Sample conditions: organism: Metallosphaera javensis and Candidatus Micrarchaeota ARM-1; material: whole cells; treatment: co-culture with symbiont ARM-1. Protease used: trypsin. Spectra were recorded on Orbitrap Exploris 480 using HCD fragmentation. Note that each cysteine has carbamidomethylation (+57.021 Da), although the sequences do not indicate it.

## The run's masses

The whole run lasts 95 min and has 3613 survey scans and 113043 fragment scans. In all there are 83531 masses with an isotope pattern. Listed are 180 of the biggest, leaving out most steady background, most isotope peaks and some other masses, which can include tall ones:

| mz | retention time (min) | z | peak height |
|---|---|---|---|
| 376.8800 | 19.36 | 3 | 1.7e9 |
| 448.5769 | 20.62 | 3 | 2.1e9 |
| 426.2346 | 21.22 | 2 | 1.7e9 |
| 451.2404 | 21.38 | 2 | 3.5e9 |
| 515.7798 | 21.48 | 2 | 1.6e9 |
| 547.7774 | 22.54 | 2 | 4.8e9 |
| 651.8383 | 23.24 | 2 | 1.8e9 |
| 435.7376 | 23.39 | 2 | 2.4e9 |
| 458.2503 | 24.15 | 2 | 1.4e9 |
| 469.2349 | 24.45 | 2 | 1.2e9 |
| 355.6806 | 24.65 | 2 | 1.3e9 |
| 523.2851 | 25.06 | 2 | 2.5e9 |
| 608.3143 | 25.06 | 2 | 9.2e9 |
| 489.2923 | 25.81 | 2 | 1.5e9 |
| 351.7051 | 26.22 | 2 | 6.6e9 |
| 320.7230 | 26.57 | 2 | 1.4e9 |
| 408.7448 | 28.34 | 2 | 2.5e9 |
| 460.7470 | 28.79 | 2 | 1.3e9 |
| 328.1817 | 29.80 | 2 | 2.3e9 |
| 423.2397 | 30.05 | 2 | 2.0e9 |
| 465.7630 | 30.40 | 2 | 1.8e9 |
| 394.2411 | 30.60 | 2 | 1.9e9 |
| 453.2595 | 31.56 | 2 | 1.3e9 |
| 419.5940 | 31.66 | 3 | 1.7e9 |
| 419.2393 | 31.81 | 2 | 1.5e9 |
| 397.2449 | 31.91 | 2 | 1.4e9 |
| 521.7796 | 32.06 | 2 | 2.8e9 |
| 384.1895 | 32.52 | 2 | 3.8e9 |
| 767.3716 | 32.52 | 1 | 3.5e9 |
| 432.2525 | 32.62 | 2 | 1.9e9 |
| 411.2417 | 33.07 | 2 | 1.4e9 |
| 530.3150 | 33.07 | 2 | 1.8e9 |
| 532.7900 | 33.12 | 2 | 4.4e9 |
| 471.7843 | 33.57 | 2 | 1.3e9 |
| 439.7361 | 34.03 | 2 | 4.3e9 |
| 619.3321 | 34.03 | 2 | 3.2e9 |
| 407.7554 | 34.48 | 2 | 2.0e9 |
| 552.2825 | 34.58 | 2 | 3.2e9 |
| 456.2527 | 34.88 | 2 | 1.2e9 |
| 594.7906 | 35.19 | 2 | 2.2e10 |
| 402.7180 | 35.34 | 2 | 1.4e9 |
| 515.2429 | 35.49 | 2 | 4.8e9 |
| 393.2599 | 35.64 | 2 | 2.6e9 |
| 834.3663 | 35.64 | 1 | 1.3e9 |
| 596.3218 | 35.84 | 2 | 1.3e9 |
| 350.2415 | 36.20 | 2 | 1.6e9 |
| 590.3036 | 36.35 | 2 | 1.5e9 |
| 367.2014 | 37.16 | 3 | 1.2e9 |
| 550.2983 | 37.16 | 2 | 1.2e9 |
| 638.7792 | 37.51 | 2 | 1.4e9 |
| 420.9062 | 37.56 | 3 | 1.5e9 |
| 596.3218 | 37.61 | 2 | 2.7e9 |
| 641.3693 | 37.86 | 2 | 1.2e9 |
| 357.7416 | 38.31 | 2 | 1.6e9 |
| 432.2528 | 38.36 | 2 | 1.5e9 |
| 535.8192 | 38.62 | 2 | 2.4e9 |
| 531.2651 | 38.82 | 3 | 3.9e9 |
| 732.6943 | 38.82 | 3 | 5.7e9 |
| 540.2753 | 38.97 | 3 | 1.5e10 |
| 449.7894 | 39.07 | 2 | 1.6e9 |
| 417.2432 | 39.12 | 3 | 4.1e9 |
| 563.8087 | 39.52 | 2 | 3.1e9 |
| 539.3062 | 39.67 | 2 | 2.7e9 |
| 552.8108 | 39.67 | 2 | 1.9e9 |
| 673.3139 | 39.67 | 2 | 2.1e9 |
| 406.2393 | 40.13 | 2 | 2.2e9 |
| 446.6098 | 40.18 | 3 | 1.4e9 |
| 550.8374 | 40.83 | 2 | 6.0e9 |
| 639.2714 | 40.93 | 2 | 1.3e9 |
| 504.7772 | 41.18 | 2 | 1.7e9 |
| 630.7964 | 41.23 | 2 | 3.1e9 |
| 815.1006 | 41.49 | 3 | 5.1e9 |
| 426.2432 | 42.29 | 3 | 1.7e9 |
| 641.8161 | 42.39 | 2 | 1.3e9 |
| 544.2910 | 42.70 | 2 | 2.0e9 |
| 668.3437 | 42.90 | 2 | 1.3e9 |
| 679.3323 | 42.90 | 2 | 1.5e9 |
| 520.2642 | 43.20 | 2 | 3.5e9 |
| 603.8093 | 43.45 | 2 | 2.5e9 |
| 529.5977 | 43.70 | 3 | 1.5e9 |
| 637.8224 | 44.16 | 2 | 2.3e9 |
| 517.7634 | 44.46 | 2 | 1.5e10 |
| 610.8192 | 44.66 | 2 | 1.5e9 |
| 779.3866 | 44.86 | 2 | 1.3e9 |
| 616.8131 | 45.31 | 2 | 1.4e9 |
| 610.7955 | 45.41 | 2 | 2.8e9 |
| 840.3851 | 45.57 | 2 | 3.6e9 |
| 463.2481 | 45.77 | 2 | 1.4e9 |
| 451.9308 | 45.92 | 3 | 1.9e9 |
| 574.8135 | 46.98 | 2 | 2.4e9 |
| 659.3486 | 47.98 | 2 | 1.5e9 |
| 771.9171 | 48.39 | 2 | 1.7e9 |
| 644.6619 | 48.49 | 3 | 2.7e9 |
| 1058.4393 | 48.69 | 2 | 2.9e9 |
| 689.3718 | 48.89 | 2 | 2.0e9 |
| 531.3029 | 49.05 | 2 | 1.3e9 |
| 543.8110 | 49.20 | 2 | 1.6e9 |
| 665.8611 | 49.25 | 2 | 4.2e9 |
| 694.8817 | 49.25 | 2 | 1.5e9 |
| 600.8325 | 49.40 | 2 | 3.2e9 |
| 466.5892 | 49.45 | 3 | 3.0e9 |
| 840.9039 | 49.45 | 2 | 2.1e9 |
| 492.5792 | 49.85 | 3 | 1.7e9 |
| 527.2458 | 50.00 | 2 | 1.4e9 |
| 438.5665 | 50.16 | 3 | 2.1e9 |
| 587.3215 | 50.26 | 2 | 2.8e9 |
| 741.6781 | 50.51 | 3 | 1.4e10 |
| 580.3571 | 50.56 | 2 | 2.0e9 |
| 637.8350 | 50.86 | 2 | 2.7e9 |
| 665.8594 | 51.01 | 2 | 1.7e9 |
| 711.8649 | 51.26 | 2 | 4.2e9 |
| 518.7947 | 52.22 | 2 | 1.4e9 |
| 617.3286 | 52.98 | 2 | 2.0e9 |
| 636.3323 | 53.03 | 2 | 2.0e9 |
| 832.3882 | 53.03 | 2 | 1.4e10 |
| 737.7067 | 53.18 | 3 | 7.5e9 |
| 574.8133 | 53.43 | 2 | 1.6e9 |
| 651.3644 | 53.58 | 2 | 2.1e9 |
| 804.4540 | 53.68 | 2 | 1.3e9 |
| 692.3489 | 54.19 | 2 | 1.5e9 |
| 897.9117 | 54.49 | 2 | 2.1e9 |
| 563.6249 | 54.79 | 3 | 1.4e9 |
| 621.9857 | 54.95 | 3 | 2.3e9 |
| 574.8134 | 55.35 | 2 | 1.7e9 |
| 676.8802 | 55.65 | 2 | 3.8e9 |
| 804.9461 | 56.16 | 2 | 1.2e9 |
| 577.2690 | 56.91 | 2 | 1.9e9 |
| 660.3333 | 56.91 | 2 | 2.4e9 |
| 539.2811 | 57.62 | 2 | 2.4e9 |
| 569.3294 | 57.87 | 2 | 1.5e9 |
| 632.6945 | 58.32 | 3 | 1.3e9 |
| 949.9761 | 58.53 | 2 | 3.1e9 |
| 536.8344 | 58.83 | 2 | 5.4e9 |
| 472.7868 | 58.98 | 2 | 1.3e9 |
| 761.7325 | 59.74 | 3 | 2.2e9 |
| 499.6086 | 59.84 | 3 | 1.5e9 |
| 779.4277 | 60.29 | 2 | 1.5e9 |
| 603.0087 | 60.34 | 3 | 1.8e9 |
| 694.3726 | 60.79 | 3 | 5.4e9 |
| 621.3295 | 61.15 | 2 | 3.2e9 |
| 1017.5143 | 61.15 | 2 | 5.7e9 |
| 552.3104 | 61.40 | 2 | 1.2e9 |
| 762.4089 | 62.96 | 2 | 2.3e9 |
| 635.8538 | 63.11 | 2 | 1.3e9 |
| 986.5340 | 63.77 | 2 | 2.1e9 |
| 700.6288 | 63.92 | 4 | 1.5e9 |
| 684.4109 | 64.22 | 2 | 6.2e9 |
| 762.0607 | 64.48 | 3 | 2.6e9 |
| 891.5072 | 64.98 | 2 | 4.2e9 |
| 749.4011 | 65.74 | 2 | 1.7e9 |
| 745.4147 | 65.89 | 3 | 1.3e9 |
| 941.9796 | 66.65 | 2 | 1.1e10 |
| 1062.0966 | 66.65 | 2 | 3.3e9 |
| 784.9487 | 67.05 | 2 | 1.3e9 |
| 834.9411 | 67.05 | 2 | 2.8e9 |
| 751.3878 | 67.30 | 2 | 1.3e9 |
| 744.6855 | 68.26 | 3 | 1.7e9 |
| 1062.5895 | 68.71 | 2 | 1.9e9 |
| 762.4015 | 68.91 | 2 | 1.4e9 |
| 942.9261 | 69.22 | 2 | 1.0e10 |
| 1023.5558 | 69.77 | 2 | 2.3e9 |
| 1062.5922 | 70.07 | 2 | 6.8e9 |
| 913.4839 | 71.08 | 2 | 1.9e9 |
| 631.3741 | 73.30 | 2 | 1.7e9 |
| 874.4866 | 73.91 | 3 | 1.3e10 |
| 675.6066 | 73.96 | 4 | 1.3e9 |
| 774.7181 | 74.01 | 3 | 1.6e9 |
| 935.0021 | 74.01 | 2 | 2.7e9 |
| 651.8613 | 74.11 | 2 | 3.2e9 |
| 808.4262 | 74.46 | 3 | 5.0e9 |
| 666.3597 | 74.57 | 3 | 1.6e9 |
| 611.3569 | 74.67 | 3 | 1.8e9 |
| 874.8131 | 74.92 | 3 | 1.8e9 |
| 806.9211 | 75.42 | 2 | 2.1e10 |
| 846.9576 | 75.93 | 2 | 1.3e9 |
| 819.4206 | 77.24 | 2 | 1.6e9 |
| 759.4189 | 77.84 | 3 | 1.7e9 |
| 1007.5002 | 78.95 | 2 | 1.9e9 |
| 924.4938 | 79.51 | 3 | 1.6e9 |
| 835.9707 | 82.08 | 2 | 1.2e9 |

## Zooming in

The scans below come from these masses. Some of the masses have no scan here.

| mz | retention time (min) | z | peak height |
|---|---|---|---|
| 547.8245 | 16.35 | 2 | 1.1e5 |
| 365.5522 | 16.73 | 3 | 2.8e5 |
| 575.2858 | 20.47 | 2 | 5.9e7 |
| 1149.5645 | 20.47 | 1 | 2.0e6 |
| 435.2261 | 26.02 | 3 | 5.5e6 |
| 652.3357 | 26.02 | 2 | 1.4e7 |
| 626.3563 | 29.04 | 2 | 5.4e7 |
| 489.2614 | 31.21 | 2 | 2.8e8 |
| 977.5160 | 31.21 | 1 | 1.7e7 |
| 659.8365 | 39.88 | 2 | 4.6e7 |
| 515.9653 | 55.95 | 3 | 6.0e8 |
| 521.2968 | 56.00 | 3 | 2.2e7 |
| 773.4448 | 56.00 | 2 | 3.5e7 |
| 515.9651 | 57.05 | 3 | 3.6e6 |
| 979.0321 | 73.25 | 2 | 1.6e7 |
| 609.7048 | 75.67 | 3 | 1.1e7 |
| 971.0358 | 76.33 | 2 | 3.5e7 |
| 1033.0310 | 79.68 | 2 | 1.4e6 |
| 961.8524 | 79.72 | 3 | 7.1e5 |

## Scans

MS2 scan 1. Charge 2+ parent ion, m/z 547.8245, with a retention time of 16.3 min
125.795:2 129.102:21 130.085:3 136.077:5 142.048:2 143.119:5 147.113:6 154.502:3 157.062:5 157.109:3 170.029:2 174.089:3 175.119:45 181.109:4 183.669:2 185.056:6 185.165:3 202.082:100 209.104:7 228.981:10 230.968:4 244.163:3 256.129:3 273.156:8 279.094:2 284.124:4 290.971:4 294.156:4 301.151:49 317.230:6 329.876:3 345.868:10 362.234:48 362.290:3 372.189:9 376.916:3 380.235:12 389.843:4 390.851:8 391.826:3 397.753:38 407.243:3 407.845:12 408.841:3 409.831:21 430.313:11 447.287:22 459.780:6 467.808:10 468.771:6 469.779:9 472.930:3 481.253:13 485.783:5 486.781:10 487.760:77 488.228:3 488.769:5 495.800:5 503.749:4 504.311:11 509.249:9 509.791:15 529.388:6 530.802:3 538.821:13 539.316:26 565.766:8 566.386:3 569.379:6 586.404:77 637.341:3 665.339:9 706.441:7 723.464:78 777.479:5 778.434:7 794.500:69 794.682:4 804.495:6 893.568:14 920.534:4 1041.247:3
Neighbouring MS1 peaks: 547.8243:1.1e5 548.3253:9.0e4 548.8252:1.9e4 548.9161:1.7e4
Rank 1: SNVAHGVIK(+14.02)R (90%)
Marked peaks: 202.082 b2 | 723.464 y6 | 586.404 y5 | 794.500 y7 | 301.151 b3 | 362.234 y6++ | 175.119 y1 | 397.753 y7++ | 539.316 precursor-NH3++ | 447.287 y8++ | 893.568 y8 | 481.253 a5 | 538.821 precursor-H2O++ | 430.313 y3 | 504.311 y9++ | 372.189 b4 | 665.339 b7 | 509.249 b5 | 273.156 a3 | 209.104 int. AH | 706.441 y6-NH3 | 317.230 y2 | 529.388 y4 | 569.379 y5-NH3 | 185.056 b2-NH3 | 495.800 y9-NH3++ | 777.479 y7-NH3 | 181.109 int. AH-CO | 284.124 b3-NH3 | 920.534 b9 | 294.156 int. HGV | 407.243 int. HGVI | 174.089 a2 | 637.341 a7 | 157.109 y1-H2O

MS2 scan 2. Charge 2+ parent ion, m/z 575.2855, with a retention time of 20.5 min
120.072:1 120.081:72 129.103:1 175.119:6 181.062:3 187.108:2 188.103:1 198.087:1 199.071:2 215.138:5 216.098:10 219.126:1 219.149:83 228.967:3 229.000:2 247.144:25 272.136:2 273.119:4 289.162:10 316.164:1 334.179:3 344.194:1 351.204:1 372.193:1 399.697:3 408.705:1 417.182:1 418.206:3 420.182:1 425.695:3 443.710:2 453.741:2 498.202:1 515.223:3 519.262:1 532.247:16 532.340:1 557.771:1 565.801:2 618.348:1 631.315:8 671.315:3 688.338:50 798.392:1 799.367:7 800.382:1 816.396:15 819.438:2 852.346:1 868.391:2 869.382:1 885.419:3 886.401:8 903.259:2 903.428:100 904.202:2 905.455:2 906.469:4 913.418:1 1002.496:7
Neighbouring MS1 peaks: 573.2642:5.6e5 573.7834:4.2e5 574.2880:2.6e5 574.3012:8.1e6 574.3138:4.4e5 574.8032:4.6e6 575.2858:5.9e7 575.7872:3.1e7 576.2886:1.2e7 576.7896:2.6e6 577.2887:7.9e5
Rank 1: FVSQGVNENR (99%)
Marked peaks: 903.428 y8 | 219.149 a2 | 120.081 imm. F | 688.338 y6 | 247.144 b2 | 532.247 y4 | 816.396 y7 | 216.098 int. SQ | 289.162 y2 | 886.401 y8-NH3 | 631.315 y5 | 1002.496 y9 | 799.367 y7-NH3 | 175.119 y1 | 273.119 int. SQG | 885.419 y8-H2O | 515.223 y4-NH3 | 418.206 y3 | 671.315 y6-NH3 | 399.697 y7-H2O++ | 334.179 b3 | 272.136 y2-NH3 | 187.108 int. VS | 316.164 y5++ | 198.087 int. SQ-H2O | 188.103 int. SQ-CO | 798.392 y7-H2O | 408.705 y7++ | 519.262 b5

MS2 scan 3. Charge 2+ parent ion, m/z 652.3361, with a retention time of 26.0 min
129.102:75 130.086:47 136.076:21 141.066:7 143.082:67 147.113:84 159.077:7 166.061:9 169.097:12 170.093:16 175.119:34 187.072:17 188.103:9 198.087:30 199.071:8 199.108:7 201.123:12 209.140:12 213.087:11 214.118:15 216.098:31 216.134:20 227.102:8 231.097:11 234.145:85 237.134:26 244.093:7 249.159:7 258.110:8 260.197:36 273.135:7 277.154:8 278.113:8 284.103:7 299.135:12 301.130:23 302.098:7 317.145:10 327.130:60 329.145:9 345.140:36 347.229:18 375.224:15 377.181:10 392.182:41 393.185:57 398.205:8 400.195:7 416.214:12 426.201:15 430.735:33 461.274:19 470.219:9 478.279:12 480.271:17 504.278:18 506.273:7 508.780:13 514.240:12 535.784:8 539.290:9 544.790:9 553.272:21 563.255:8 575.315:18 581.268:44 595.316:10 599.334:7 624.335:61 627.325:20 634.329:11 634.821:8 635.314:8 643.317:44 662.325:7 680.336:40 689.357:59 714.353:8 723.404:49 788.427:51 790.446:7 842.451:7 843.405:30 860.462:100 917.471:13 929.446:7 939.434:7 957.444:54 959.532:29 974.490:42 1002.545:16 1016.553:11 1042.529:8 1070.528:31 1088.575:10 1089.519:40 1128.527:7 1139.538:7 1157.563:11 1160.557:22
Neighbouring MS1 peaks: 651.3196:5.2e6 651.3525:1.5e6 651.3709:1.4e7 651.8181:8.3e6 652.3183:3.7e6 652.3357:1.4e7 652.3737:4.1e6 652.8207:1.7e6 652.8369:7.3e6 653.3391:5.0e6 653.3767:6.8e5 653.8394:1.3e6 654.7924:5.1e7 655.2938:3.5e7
Rank 1: GGTEVHVYNLSK (99%)
Marked peaks: 860.462 y7 | 234.145 y2 | 147.113 y1 | 129.102 y1-H2O | 624.335 y5 | 327.130 b4-H2O | 957.444 b9 | 723.404 y6 | 130.086 y1-NH3 | 581.268 b6 | 680.336 b7 | 345.140 b4 | 430.735 y7++ | 216.098 b3 | 1070.528 b10 | 843.405 b8 | 198.087 b3-H2O | 959.532 y8 | 237.134 int. VH | 553.272 a6 | 136.076 imm. Y | 216.134 y2-H2O | 461.274 y4 | 347.229 y3 | 480.271 y8++ | 426.201 b5-H2O | 514.240 int. HVYN | 201.123 int. LS | 209.140 int. VH-CO | 213.087 int. TE-H2O | 1157.563 b11 | 231.097 int. TE | 377.181 int. VYN | 595.316 y10++ | 317.145 a4 | 1088.575 y9 | 544.790 y9++ | 470.219 b9-H2O++ | 188.103 a3 | 278.113 int. YN | 563.255 b6-H2O | 535.784 y9-H2O++ | 1042.529 a10 | 1139.538 b11-H2O | 141.066 int. GT-H2O | 939.434 b9-H2O | 662.325 b7-H2O | 842.451 y7-H2O | 159.077 int. GT | 400.195 int. HVY | 929.446 a9

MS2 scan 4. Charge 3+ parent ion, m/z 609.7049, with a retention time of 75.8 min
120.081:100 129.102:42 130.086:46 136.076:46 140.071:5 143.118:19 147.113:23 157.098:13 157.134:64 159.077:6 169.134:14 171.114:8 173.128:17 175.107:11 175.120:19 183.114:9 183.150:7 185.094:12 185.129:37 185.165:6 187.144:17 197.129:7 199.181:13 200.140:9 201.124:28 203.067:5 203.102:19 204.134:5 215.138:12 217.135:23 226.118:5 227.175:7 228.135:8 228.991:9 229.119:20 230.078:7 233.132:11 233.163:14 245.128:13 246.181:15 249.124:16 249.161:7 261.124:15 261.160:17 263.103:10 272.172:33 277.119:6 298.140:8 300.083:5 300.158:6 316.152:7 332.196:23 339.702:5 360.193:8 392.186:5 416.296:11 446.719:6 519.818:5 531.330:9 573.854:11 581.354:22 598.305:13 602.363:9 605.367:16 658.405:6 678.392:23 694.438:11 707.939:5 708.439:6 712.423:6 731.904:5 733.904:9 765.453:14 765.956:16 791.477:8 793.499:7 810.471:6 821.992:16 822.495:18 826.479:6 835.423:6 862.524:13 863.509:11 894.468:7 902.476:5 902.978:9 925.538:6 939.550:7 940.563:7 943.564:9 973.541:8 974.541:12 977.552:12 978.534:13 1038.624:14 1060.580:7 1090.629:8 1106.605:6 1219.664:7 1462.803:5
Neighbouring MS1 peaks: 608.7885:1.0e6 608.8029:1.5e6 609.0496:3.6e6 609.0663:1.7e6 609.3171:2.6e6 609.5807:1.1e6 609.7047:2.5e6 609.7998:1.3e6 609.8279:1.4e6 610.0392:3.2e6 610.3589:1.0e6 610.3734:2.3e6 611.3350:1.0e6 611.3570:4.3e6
Rank 1: ALLDVLK(+14.02)ELNVPYVVK (60%); ALLDVLKE(+14.02)LNVPYVVK (25%); anything else (15%)
Marked peaks for the leading candidate: 157.134 a2 | 136.076 imm. Y | 130.086 y1-NH3 | 129.102 y1-H2O | 185.129 b2 | 147.113 y1 | 822.495 y14++ M+1 | 173.128 y3++ | 605.367 y5 | 765.956 y13++ M+1 | 821.992 y14++ | 246.181 y2 | 765.453 y13++ | 360.193 int. VPY | 708.439 y12++ M+1 | 658.405 y11++ | 707.939 y12++

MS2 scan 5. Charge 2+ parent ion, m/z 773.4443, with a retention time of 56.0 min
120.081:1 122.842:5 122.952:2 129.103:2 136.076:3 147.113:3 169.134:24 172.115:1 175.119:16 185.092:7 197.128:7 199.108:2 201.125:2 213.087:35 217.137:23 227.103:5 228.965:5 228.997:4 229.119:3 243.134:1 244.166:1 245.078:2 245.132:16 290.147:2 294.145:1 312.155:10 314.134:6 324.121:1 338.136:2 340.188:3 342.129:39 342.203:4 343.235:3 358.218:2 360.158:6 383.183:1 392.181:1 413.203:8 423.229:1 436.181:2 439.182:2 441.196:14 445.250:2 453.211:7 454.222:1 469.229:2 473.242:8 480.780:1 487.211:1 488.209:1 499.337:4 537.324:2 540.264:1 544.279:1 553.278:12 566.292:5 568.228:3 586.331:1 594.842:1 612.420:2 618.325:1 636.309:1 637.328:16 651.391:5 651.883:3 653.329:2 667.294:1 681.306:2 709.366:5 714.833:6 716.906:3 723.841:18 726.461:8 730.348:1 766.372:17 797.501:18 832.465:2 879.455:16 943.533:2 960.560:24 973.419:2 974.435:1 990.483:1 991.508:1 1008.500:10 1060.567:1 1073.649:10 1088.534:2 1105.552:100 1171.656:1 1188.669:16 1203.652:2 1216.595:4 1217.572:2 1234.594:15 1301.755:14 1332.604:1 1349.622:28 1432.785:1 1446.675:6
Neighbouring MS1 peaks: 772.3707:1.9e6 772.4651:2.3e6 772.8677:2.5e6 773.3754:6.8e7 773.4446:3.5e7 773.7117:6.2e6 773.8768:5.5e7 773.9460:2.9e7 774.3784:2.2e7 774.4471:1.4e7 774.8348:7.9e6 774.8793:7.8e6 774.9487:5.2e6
Rank 1: LMLDLYANIRPVK (99%)
Marked peaks: 960.560 y8 | 217.137 a2 | 797.501 y7 | 1188.669 y10 | 245.132 b2 | 1301.755 y11 | 1073.649 y9 | 726.461 y6 | 473.242 b4 | 360.158 int. MLD | 651.391 y11++ | 342.203 int. LDL | 499.337 y4 | 147.113 y1 | 716.906 y12++ | 343.235 y3 | 136.076 imm. Y | 537.324 y9++ | 129.103 y1-H2O | 612.420 y5 | 445.250 a4 | 943.533 y8-NH3 | 1203.652 b10 | 358.218 b3 | 594.842 y10++ | 586.331 b5 | 1432.785 y12 | 392.181 int. DLY | 1171.656 y10-NH3 | 480.780 y8++
Probable second peptide in the scan: VPDEPELEALYDR, charge 2, m/z 773.38; its peaks: 175.119 y1 | 197.128 b2 | 290.147 y2 | 312.155 b3 | 441.196 b4 | 453.211 y3 | 566.292 y4 | 637.328 y5 | 667.294 b6 | 766.372 y6 | 879.455 y7 | 1008.500 y8 | 1105.552 y9 | 1234.594 y10 | 1349.622 y11 | 1446.675 y12

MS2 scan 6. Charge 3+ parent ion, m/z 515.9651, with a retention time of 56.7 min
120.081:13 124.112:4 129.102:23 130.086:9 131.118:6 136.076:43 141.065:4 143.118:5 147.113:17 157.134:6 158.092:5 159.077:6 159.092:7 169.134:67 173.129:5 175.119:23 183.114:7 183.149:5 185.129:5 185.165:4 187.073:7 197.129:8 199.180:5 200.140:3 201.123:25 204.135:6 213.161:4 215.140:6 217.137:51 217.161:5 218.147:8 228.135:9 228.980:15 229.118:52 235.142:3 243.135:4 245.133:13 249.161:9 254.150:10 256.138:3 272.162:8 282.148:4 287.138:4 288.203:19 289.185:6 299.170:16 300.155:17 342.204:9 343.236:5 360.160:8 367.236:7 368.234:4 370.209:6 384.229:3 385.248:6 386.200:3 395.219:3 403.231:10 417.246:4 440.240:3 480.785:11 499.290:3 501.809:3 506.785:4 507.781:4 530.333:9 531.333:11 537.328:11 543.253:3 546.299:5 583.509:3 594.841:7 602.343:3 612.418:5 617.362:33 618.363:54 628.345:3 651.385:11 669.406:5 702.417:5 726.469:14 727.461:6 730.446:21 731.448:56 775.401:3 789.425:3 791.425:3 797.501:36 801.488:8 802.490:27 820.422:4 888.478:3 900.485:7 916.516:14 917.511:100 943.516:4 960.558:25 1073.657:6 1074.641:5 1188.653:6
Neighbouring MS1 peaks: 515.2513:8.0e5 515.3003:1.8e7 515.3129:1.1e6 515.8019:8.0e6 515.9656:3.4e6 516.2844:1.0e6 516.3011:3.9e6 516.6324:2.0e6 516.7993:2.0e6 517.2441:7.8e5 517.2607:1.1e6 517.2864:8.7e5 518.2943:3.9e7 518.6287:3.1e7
The same neutral mass as scan 5, at another charge. Shared peaks include scan 5's y7, y8, y8++, y9, y9++, y10, y10++ and y11++.
Rank 1: LMLDLYANIRPVK (99%)
Marked peaks: 217.137 a2 | 136.076 imm. Y | 797.501 y7 | 960.558 y8 | 129.102 y1-H2O | 147.113 y1 | 299.170 int. ANI | 726.469 y6 | 245.133 b2 | 651.385 y11++ | 480.785 y8++ | 537.328 y9++ | 342.204 int. LDL | 130.086 y1-NH3 | 360.160 int. MLD | 594.841 y10++ | 1073.657 y9 | 1188.653 y10 | 343.236 y3 | 612.418 y5 | 820.422 b7 | 602.343 b10++

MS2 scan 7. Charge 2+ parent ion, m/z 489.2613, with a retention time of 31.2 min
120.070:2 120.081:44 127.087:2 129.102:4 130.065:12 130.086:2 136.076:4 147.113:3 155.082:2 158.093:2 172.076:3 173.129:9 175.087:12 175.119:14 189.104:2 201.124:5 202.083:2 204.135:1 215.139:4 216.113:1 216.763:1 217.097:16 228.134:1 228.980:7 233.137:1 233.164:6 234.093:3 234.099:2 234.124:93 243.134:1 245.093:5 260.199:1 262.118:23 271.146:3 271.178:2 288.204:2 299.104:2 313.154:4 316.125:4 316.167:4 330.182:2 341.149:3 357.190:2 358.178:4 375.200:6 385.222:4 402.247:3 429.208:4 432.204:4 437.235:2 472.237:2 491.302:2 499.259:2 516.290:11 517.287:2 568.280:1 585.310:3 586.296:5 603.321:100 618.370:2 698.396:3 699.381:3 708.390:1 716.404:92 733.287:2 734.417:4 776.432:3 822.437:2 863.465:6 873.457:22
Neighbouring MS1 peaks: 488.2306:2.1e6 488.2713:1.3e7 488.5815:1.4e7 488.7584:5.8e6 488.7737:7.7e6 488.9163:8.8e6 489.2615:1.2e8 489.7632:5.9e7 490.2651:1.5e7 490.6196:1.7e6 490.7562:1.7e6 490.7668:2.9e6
Rank 1: NFISNNIR (99%)
Marked peaks: 603.321 y5 | 234.124 a2 | 716.404 y6 | 120.081 imm. F | 262.118 b2 | 175.119 y1 | 516.290 y4 | 173.129 int. IS-CO | 375.200 b3 | 863.465 y7 | 245.093 b2-NH3 | 201.124 int. IS | 586.296 y5-NH3 | 429.208 int. ISNN | 316.125 int. SNN | 358.178 b3-NH3 | 385.222 y3-NH3 | 699.381 y6-NH3 | 698.396 y6-H2O | 402.247 y3 | 585.310 y5-H2O | 288.204 y2 | 499.259 y4-NH3 | 271.178 y2-NH3 | 158.093 y1-NH3 | 357.190 b3-H2O | 202.083 int. SN | 228.134 int. NI

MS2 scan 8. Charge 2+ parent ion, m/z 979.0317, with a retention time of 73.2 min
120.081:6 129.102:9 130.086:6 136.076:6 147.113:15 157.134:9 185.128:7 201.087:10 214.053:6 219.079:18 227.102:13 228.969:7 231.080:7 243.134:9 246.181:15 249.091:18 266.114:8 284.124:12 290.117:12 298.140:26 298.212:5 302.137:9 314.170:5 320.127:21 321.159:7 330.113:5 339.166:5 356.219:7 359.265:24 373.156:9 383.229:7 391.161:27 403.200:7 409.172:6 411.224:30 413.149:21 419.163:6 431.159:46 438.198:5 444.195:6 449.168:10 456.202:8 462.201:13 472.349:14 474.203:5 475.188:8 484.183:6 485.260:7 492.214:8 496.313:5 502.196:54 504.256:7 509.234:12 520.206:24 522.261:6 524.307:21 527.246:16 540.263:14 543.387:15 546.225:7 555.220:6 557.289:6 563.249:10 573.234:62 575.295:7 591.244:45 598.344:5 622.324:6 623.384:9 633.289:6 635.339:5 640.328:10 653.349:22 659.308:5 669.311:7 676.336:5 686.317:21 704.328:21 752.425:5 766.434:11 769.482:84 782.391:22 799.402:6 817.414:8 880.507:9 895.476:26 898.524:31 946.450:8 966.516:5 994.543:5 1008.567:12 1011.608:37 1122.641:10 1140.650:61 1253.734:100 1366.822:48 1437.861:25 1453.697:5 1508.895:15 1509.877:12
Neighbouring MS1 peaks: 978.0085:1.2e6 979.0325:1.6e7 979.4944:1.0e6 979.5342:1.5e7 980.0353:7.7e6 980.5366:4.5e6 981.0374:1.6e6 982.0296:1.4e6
Rank 1: EATM(+15.99)AAILELEPEAIIVK (99%)
Marked peaks: 1253.734 y11 | 769.482 y7 | 573.234 b6-H2O | 1140.650 y10 | 502.196 b5-H2O | 1366.822 y12 | 431.159 b4-H2O | 591.244 b6 | 1011.608 y9 | 898.524 y8 | 411.224 int. PEAI | 298.140 int. PEA | 1437.861 y13 | 520.206 b5 | 359.265 y3 | 320.127 int. ATM(+15.99) | 524.307 int. PEAII | 704.328 b7 | 686.317 b7-H2O | 219.079 int. M(+15.99)A | 249.091 int. TM(+15.99) | 527.246 b6-CH4SO | 1508.895 y14 | 543.387 y5 | 147.113 y1 | 246.181 y2 | 472.349 y4 | 227.102 int. EP | 290.117 int. M(+15.99)AA | 284.124 b3-H2O | 1122.641 y10-H2O | 563.249 a6 | 640.328 b7-CH4SO | 449.168 b4 | 201.087 b2 | 157.134 int. AI-CO | 302.137 b3 | 243.134 int. LE | 129.102 y1-H2O | 880.507 y8-H2O | 817.414 b8 | 946.450 b9 | 492.214 a5 | 231.080 int. TM(+15.99)-H2O | 403.200 int. M(+15.99)AAI | 185.128 int. AI | 485.260 int. LELE | 356.219 int. ILE | 130.086 y1-NH3 | 799.402 b8-H2O | 314.170 int. EAI | 298.212 int. AIL | 676.336 a7

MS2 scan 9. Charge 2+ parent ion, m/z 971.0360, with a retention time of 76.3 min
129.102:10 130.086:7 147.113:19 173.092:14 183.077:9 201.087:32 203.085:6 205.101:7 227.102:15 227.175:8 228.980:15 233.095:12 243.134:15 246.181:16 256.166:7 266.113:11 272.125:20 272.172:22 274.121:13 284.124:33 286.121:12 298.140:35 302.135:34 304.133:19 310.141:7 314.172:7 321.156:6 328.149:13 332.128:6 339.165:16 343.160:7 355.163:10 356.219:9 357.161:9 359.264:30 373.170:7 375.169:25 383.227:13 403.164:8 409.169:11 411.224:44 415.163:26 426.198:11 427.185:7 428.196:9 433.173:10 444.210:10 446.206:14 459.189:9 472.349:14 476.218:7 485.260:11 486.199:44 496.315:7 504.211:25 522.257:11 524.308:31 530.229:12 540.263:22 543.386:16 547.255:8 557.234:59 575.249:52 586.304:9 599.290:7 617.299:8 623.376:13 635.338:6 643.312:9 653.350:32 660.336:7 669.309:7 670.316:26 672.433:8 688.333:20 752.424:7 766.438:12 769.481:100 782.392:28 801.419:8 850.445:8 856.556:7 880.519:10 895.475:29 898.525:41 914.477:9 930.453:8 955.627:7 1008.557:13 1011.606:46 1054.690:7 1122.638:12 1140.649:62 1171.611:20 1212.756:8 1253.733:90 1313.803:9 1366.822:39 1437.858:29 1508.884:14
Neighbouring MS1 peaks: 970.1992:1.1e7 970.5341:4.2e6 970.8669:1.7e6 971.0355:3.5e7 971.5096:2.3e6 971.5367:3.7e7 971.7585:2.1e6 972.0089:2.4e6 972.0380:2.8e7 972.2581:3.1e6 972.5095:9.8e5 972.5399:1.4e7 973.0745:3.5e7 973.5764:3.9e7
Against scan 8, this peptide measures about 15.99 Da lighter. Shared peaks include scan 8's y7, y8, y9, y10, y11, y12, y13 and y14. Moved by the same mass: scan 8's b4 to 433.173, b5 to 504.211, b6 to 575.249, b7 to 688.333, b8 to 801.419.
Rank 1: EATMAAILELEPEAIIVK (99%)
Marked peaks: 769.481 y7 | 1253.733 y11 | 1140.649 y10 | 557.234 b6-H2O | 575.249 b6 | 1011.606 y9 | 486.199 b5-H2O | 411.224 int. PEAI | 898.525 y8 | 1366.822 y12 | 298.140 int. PEA | 302.135 b3 | 284.124 b3-H2O | 201.087 b2 | 524.308 int. PEAII | 359.264 y3 | 1437.858 y13 | 670.316 b7-H2O | 415.163 b4-H2O | 504.211 b5 | 375.169 int. ATMA | 688.333 b7 | 304.133 int. ATM | 147.113 y1 | 543.386 y5 | 246.181 y2 | 227.102 int. EP | 243.134 int. LE | 472.349 y4 | 1508.884 y14 | 173.092 a2 | 623.376 int. PEAIIV | 274.121 int. MAA | 286.121 int. ATM-H2O | 233.095 int. TM | 1122.638 y10-H2O | 485.260 int. LELE | 880.519 y8-H2O | 433.173 b4 | 129.102 y1-H2O | 356.219 int. ILE | 183.077 b2-H2O | 801.419 b8 | 930.453 b9 | 547.255 a6 | 227.175 int. IL | 672.433 y6 | 256.166 int. AAI | 660.336 a7 | 476.218 a5 | 130.086 y1-NH3 | 205.101 int. TM-CO | 427.185 int. EPEA | 314.172 int. EAI | 203.085 int. MA

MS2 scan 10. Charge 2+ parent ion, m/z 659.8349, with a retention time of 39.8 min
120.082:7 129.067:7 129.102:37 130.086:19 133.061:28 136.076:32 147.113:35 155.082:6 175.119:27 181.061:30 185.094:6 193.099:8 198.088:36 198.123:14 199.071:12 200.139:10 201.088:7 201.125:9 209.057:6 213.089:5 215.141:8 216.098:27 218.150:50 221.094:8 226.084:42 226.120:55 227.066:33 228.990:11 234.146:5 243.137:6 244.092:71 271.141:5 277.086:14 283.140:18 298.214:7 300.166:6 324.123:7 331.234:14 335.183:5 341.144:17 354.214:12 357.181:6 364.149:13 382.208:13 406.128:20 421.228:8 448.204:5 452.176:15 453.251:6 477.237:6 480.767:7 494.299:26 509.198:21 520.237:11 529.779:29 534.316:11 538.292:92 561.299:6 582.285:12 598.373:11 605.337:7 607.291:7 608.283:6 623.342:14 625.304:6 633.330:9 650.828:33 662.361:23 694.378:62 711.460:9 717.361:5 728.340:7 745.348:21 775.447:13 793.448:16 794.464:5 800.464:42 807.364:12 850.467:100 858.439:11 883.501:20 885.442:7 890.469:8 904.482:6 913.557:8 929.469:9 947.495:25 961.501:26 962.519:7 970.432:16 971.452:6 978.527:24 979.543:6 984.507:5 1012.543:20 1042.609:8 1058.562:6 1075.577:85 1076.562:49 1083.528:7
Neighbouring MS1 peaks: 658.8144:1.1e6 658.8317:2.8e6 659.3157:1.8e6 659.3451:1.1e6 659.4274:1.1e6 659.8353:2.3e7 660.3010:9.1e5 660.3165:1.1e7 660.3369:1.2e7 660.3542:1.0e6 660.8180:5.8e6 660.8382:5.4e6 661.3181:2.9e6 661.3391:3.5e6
Rank 1: no peptide assigned

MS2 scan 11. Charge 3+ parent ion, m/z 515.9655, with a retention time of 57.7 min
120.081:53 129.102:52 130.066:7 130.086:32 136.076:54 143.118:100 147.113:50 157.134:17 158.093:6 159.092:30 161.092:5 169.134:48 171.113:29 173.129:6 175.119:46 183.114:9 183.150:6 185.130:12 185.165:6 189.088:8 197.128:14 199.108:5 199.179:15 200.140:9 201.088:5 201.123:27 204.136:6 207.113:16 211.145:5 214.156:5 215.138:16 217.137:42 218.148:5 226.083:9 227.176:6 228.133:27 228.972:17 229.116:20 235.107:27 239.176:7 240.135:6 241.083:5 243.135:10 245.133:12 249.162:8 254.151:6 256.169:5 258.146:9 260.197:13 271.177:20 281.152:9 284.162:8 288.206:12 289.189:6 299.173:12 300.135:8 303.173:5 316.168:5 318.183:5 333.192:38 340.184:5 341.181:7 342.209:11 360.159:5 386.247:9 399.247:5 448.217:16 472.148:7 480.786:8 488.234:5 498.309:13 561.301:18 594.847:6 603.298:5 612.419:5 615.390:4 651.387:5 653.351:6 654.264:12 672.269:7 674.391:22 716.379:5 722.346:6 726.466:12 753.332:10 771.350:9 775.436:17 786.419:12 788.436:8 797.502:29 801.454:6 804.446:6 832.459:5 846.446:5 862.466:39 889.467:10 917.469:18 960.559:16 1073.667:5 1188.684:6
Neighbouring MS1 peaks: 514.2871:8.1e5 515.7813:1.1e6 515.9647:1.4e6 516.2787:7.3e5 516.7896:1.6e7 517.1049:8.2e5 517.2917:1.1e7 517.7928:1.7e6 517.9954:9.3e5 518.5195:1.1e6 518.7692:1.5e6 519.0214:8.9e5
Same neutral mass as scan 5, at another charge, but 2 min later. Recurring here: scan 5's y6, y7, y8, y8++, y9, y10, y10++ and y11++.
Rank 1: LMLDLYANIRPVK (99%)
Marked peaks: 136.076 imm. Y | 129.102 y1-H2O | 147.113 y1 | 217.137 a2 | 130.086 y1-NH3 | 797.502 y7 | 960.559 y8 | 245.133 b2 | 726.466 y6 | 480.786 y8++ | 1188.684 y10 | 594.847 y10++ | 1073.667 y9 | 651.387 y11++ | 399.247 y7++ | 612.419 y5
Probable second peptide in the scan: GLSTLIDWK, charge 2, m/z 516.79; its peaks: 171.113 b2 | 258.146 b3 | 333.192 y2 | 561.301 y4 | 674.391 y5 | 775.436 y6 | 862.466 y7

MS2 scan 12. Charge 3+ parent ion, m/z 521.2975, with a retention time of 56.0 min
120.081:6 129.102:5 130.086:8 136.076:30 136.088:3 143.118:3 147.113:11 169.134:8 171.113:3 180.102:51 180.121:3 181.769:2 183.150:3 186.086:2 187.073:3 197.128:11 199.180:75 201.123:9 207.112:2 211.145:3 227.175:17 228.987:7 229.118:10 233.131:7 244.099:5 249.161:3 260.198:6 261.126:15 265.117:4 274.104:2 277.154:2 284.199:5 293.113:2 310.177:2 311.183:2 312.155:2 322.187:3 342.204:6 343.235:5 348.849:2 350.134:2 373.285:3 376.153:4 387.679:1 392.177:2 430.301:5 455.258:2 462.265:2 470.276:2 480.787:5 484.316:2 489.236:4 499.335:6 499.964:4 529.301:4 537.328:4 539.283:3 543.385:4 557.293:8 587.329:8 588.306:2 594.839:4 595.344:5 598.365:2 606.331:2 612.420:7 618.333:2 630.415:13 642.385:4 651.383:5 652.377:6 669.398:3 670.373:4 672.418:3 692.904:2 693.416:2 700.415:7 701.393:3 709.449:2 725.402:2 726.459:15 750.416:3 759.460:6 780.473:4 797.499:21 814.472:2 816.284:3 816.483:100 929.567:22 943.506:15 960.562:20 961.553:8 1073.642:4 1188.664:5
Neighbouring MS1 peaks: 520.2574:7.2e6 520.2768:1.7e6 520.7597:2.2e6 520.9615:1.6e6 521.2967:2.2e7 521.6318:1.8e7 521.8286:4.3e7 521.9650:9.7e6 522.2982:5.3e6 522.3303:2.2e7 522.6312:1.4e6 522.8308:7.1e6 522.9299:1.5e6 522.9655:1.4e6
Relative to scan 11, the neutral mass is about 16.00 Da heavier. The peaks in common include scan 11's y5, y6, y7, y8, y8++, y10, y10++ and y11++. Shifted by that mass: that scan's b2 to 261.126.
Rank 1: LM(+15.99)LDLYANIRPVK (99%)
Marked peaks: 136.076 imm. Y | 797.499 y7 | 960.562 y8 | 726.459 y6 | 261.126 b2 | 147.113 y1 | 197.128 b2-CH4SO | 130.086 y1-NH3 | 612.420 y5 | 233.131 a2 | 342.204 int. LDL | 499.335 y4 | 129.102 y1-H2O | 1188.664 y10 | 651.383 y11++ | 343.235 y3 | 595.344 y10++ M+1 | 480.787 y8++ | 537.328 y9++ | 376.153 int. M(+15.99)LD | 642.385 y11-H2O++ | 594.839 y10++ | 1073.642 y9 | 780.473 y7-NH3 | 499.964 precursor-CH4SO+++ | 489.236 b4

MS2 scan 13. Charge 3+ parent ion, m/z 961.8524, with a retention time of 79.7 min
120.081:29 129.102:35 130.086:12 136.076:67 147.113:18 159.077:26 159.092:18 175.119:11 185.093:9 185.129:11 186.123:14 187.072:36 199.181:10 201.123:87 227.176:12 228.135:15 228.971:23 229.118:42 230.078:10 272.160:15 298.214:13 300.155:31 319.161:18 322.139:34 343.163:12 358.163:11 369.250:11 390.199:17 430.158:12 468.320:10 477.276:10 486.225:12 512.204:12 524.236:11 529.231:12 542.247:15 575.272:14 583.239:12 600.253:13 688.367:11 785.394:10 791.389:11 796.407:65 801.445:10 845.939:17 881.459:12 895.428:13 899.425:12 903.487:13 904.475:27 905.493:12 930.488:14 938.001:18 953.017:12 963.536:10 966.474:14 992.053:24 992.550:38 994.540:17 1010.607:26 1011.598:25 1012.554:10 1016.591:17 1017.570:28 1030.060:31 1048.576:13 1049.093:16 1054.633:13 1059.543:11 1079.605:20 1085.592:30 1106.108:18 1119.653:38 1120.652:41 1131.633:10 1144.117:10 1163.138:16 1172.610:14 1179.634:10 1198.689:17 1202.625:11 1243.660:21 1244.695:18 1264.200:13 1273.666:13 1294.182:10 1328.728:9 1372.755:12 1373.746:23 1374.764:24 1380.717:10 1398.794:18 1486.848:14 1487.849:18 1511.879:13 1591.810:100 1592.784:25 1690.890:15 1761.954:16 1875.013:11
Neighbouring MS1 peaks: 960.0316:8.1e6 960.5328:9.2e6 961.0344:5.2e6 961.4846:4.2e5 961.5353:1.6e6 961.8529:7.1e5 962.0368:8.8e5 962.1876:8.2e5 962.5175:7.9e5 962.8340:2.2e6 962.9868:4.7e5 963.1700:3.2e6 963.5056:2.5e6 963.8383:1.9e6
Rank 1: DIETTLDIGWEVLSILPERELTNVK (90%)
Marked peaks: 201.123 a2 | 229.118 b2 | 992.550 y17++ M+1 | 129.102 y1-H2O | 1085.592 y9 | 992.053 y17++ | 147.113 y1 | 1106.108 y19++ | 159.092 imm. W | 1398.794 y12 | 1198.689 y10 | 542.247 b5-H2O | 1511.879 y13 | 1048.576 y18++ | 130.086 y1-NH3 | 358.163 b3 | 963.536 y16++

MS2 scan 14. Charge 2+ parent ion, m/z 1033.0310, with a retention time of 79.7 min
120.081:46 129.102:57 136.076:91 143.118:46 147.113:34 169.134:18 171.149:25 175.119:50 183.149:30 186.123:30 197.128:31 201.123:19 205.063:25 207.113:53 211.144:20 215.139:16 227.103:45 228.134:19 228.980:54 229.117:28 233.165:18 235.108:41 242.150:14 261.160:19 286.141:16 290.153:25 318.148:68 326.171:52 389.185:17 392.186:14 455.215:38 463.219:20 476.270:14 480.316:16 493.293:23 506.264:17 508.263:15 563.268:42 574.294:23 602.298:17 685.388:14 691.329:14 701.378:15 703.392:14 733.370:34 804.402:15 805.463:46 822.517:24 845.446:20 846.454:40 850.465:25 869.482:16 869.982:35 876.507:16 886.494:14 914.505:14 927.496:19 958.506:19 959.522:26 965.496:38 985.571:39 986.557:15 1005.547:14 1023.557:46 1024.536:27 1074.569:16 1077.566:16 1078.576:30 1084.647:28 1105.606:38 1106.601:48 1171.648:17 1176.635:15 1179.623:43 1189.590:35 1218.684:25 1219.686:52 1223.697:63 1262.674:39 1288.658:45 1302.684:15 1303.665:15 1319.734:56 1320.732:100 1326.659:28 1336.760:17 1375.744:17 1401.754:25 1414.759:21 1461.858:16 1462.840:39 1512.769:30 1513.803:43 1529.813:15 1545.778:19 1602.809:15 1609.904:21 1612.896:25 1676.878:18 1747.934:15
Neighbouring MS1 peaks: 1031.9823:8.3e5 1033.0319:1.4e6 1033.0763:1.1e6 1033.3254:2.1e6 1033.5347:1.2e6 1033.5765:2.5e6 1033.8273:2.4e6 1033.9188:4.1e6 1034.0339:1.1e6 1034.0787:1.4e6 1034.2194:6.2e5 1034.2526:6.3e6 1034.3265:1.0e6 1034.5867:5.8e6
Rank 1: M(+15.99)GIAFQIVDDILGITADEK (99%)
Marked peaks: 318.148 b3 | 129.102 y1-H2O | 120.081 imm. F | 1288.658 y12 | 563.268 y5 | 846.454 y8 | 1189.590 y11 | 147.113 y1 | 733.370 y7 | 1512.769 y14-NH3 | 1024.536 precursor-NH3++ | 959.522 y9 | 290.153 a3 | 1401.754 y13 | 205.063 b2 | 927.496 b9-CH4SO | 1676.878 y15 | 389.185 b4 | 1074.569 y10 | 1529.813 y14 | 1747.934 y16 | 701.378 y13++ | 242.150 int. GIA

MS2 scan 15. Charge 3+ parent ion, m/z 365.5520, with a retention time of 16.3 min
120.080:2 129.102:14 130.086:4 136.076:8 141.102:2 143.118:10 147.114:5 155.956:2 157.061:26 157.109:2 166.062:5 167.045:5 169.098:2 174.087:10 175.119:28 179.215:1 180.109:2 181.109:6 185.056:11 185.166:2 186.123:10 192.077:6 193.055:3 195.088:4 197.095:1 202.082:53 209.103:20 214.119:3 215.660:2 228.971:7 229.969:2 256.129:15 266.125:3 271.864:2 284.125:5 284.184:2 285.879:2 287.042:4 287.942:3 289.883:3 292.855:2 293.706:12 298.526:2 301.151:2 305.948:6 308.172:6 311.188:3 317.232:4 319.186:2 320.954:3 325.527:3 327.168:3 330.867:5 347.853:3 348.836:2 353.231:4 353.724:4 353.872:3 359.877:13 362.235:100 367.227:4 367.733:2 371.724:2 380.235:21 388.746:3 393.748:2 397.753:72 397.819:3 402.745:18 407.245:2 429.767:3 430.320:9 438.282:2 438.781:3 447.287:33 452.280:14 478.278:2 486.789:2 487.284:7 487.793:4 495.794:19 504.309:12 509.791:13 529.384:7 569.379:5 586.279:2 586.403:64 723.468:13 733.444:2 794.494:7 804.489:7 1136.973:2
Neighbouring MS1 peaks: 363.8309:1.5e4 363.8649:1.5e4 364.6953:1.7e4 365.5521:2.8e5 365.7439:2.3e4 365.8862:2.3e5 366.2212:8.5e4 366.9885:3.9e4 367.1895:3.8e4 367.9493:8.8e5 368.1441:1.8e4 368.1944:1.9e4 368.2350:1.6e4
The same neutral mass as scan 1, at another charge and at about the same time. Shared peaks include that scan's y4, y5, y6, y6++, y7, y7++, y8++ and y9++.
Rank 1: SNVAHGVIK(+14.02)R (90%)
Marked peaks: 362.235 y6++ | 397.753 y7++ | 586.403 y5 | 202.082 b2 | 447.287 y8++ | 175.119 y1 | 209.103 int. AH | 495.794 y9-NH3++ | 359.877 precursor-NH3+++ | 723.468 y6 | 293.706 y5++ | 504.309 y9++ | 185.056 b2-NH3 | 186.123 int. NV-CO | 174.087 a2 | 430.320 y3 | 794.494 y7 | 529.384 y4 | 181.109 int. AH-CO | 308.172 int. VAH | 284.125 b3-NH3 | 569.379 y5-NH3 | 317.232 y2 | 353.724 y6-NH3++ | 195.088 int. HG | 214.119 int. NV | 438.781 y8-NH3++ | 266.125 int. AHG | 301.151 b3 | 298.526 y8+++ | 215.660 y3++ | 157.109 y1-H2O

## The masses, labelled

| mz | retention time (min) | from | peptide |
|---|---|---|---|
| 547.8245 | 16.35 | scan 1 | SNVAHGVIK(+14.02)R |
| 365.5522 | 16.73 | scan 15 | SNVAHGVIK(+14.02)R |
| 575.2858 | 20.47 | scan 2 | FVSQGVNENR |
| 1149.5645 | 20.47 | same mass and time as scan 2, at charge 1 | FVSQGVNENR |
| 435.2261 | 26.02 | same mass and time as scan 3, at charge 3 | GGTEVHVYNLSK |
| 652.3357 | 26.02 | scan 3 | GGTEVHVYNLSK |
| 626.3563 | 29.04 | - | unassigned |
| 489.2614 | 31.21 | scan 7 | NFISNNIR |
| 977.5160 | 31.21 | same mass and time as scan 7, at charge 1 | NFISNNIR |
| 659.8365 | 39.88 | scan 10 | unassigned |
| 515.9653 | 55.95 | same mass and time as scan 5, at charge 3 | LMLDLYANIRPVK |
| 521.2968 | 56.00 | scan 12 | LM(+15.99)LDLYANIRPVK |
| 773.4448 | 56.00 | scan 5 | LMLDLYANIRPVK |
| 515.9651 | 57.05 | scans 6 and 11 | LMLDLYANIRPVK |
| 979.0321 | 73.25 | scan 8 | EATM(+15.99)AAILELEPEAIIVK |
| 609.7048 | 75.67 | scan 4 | ALLDVLK(+14.02)ELNVPYVVK (site uncertain) |
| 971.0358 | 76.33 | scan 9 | EATMAAILELEPEAIIVK |
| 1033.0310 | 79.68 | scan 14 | M(+15.99)GIAFQIVDDILGITADEK |
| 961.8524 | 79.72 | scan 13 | DIETTLDIGWEVLSILPERELTNVK |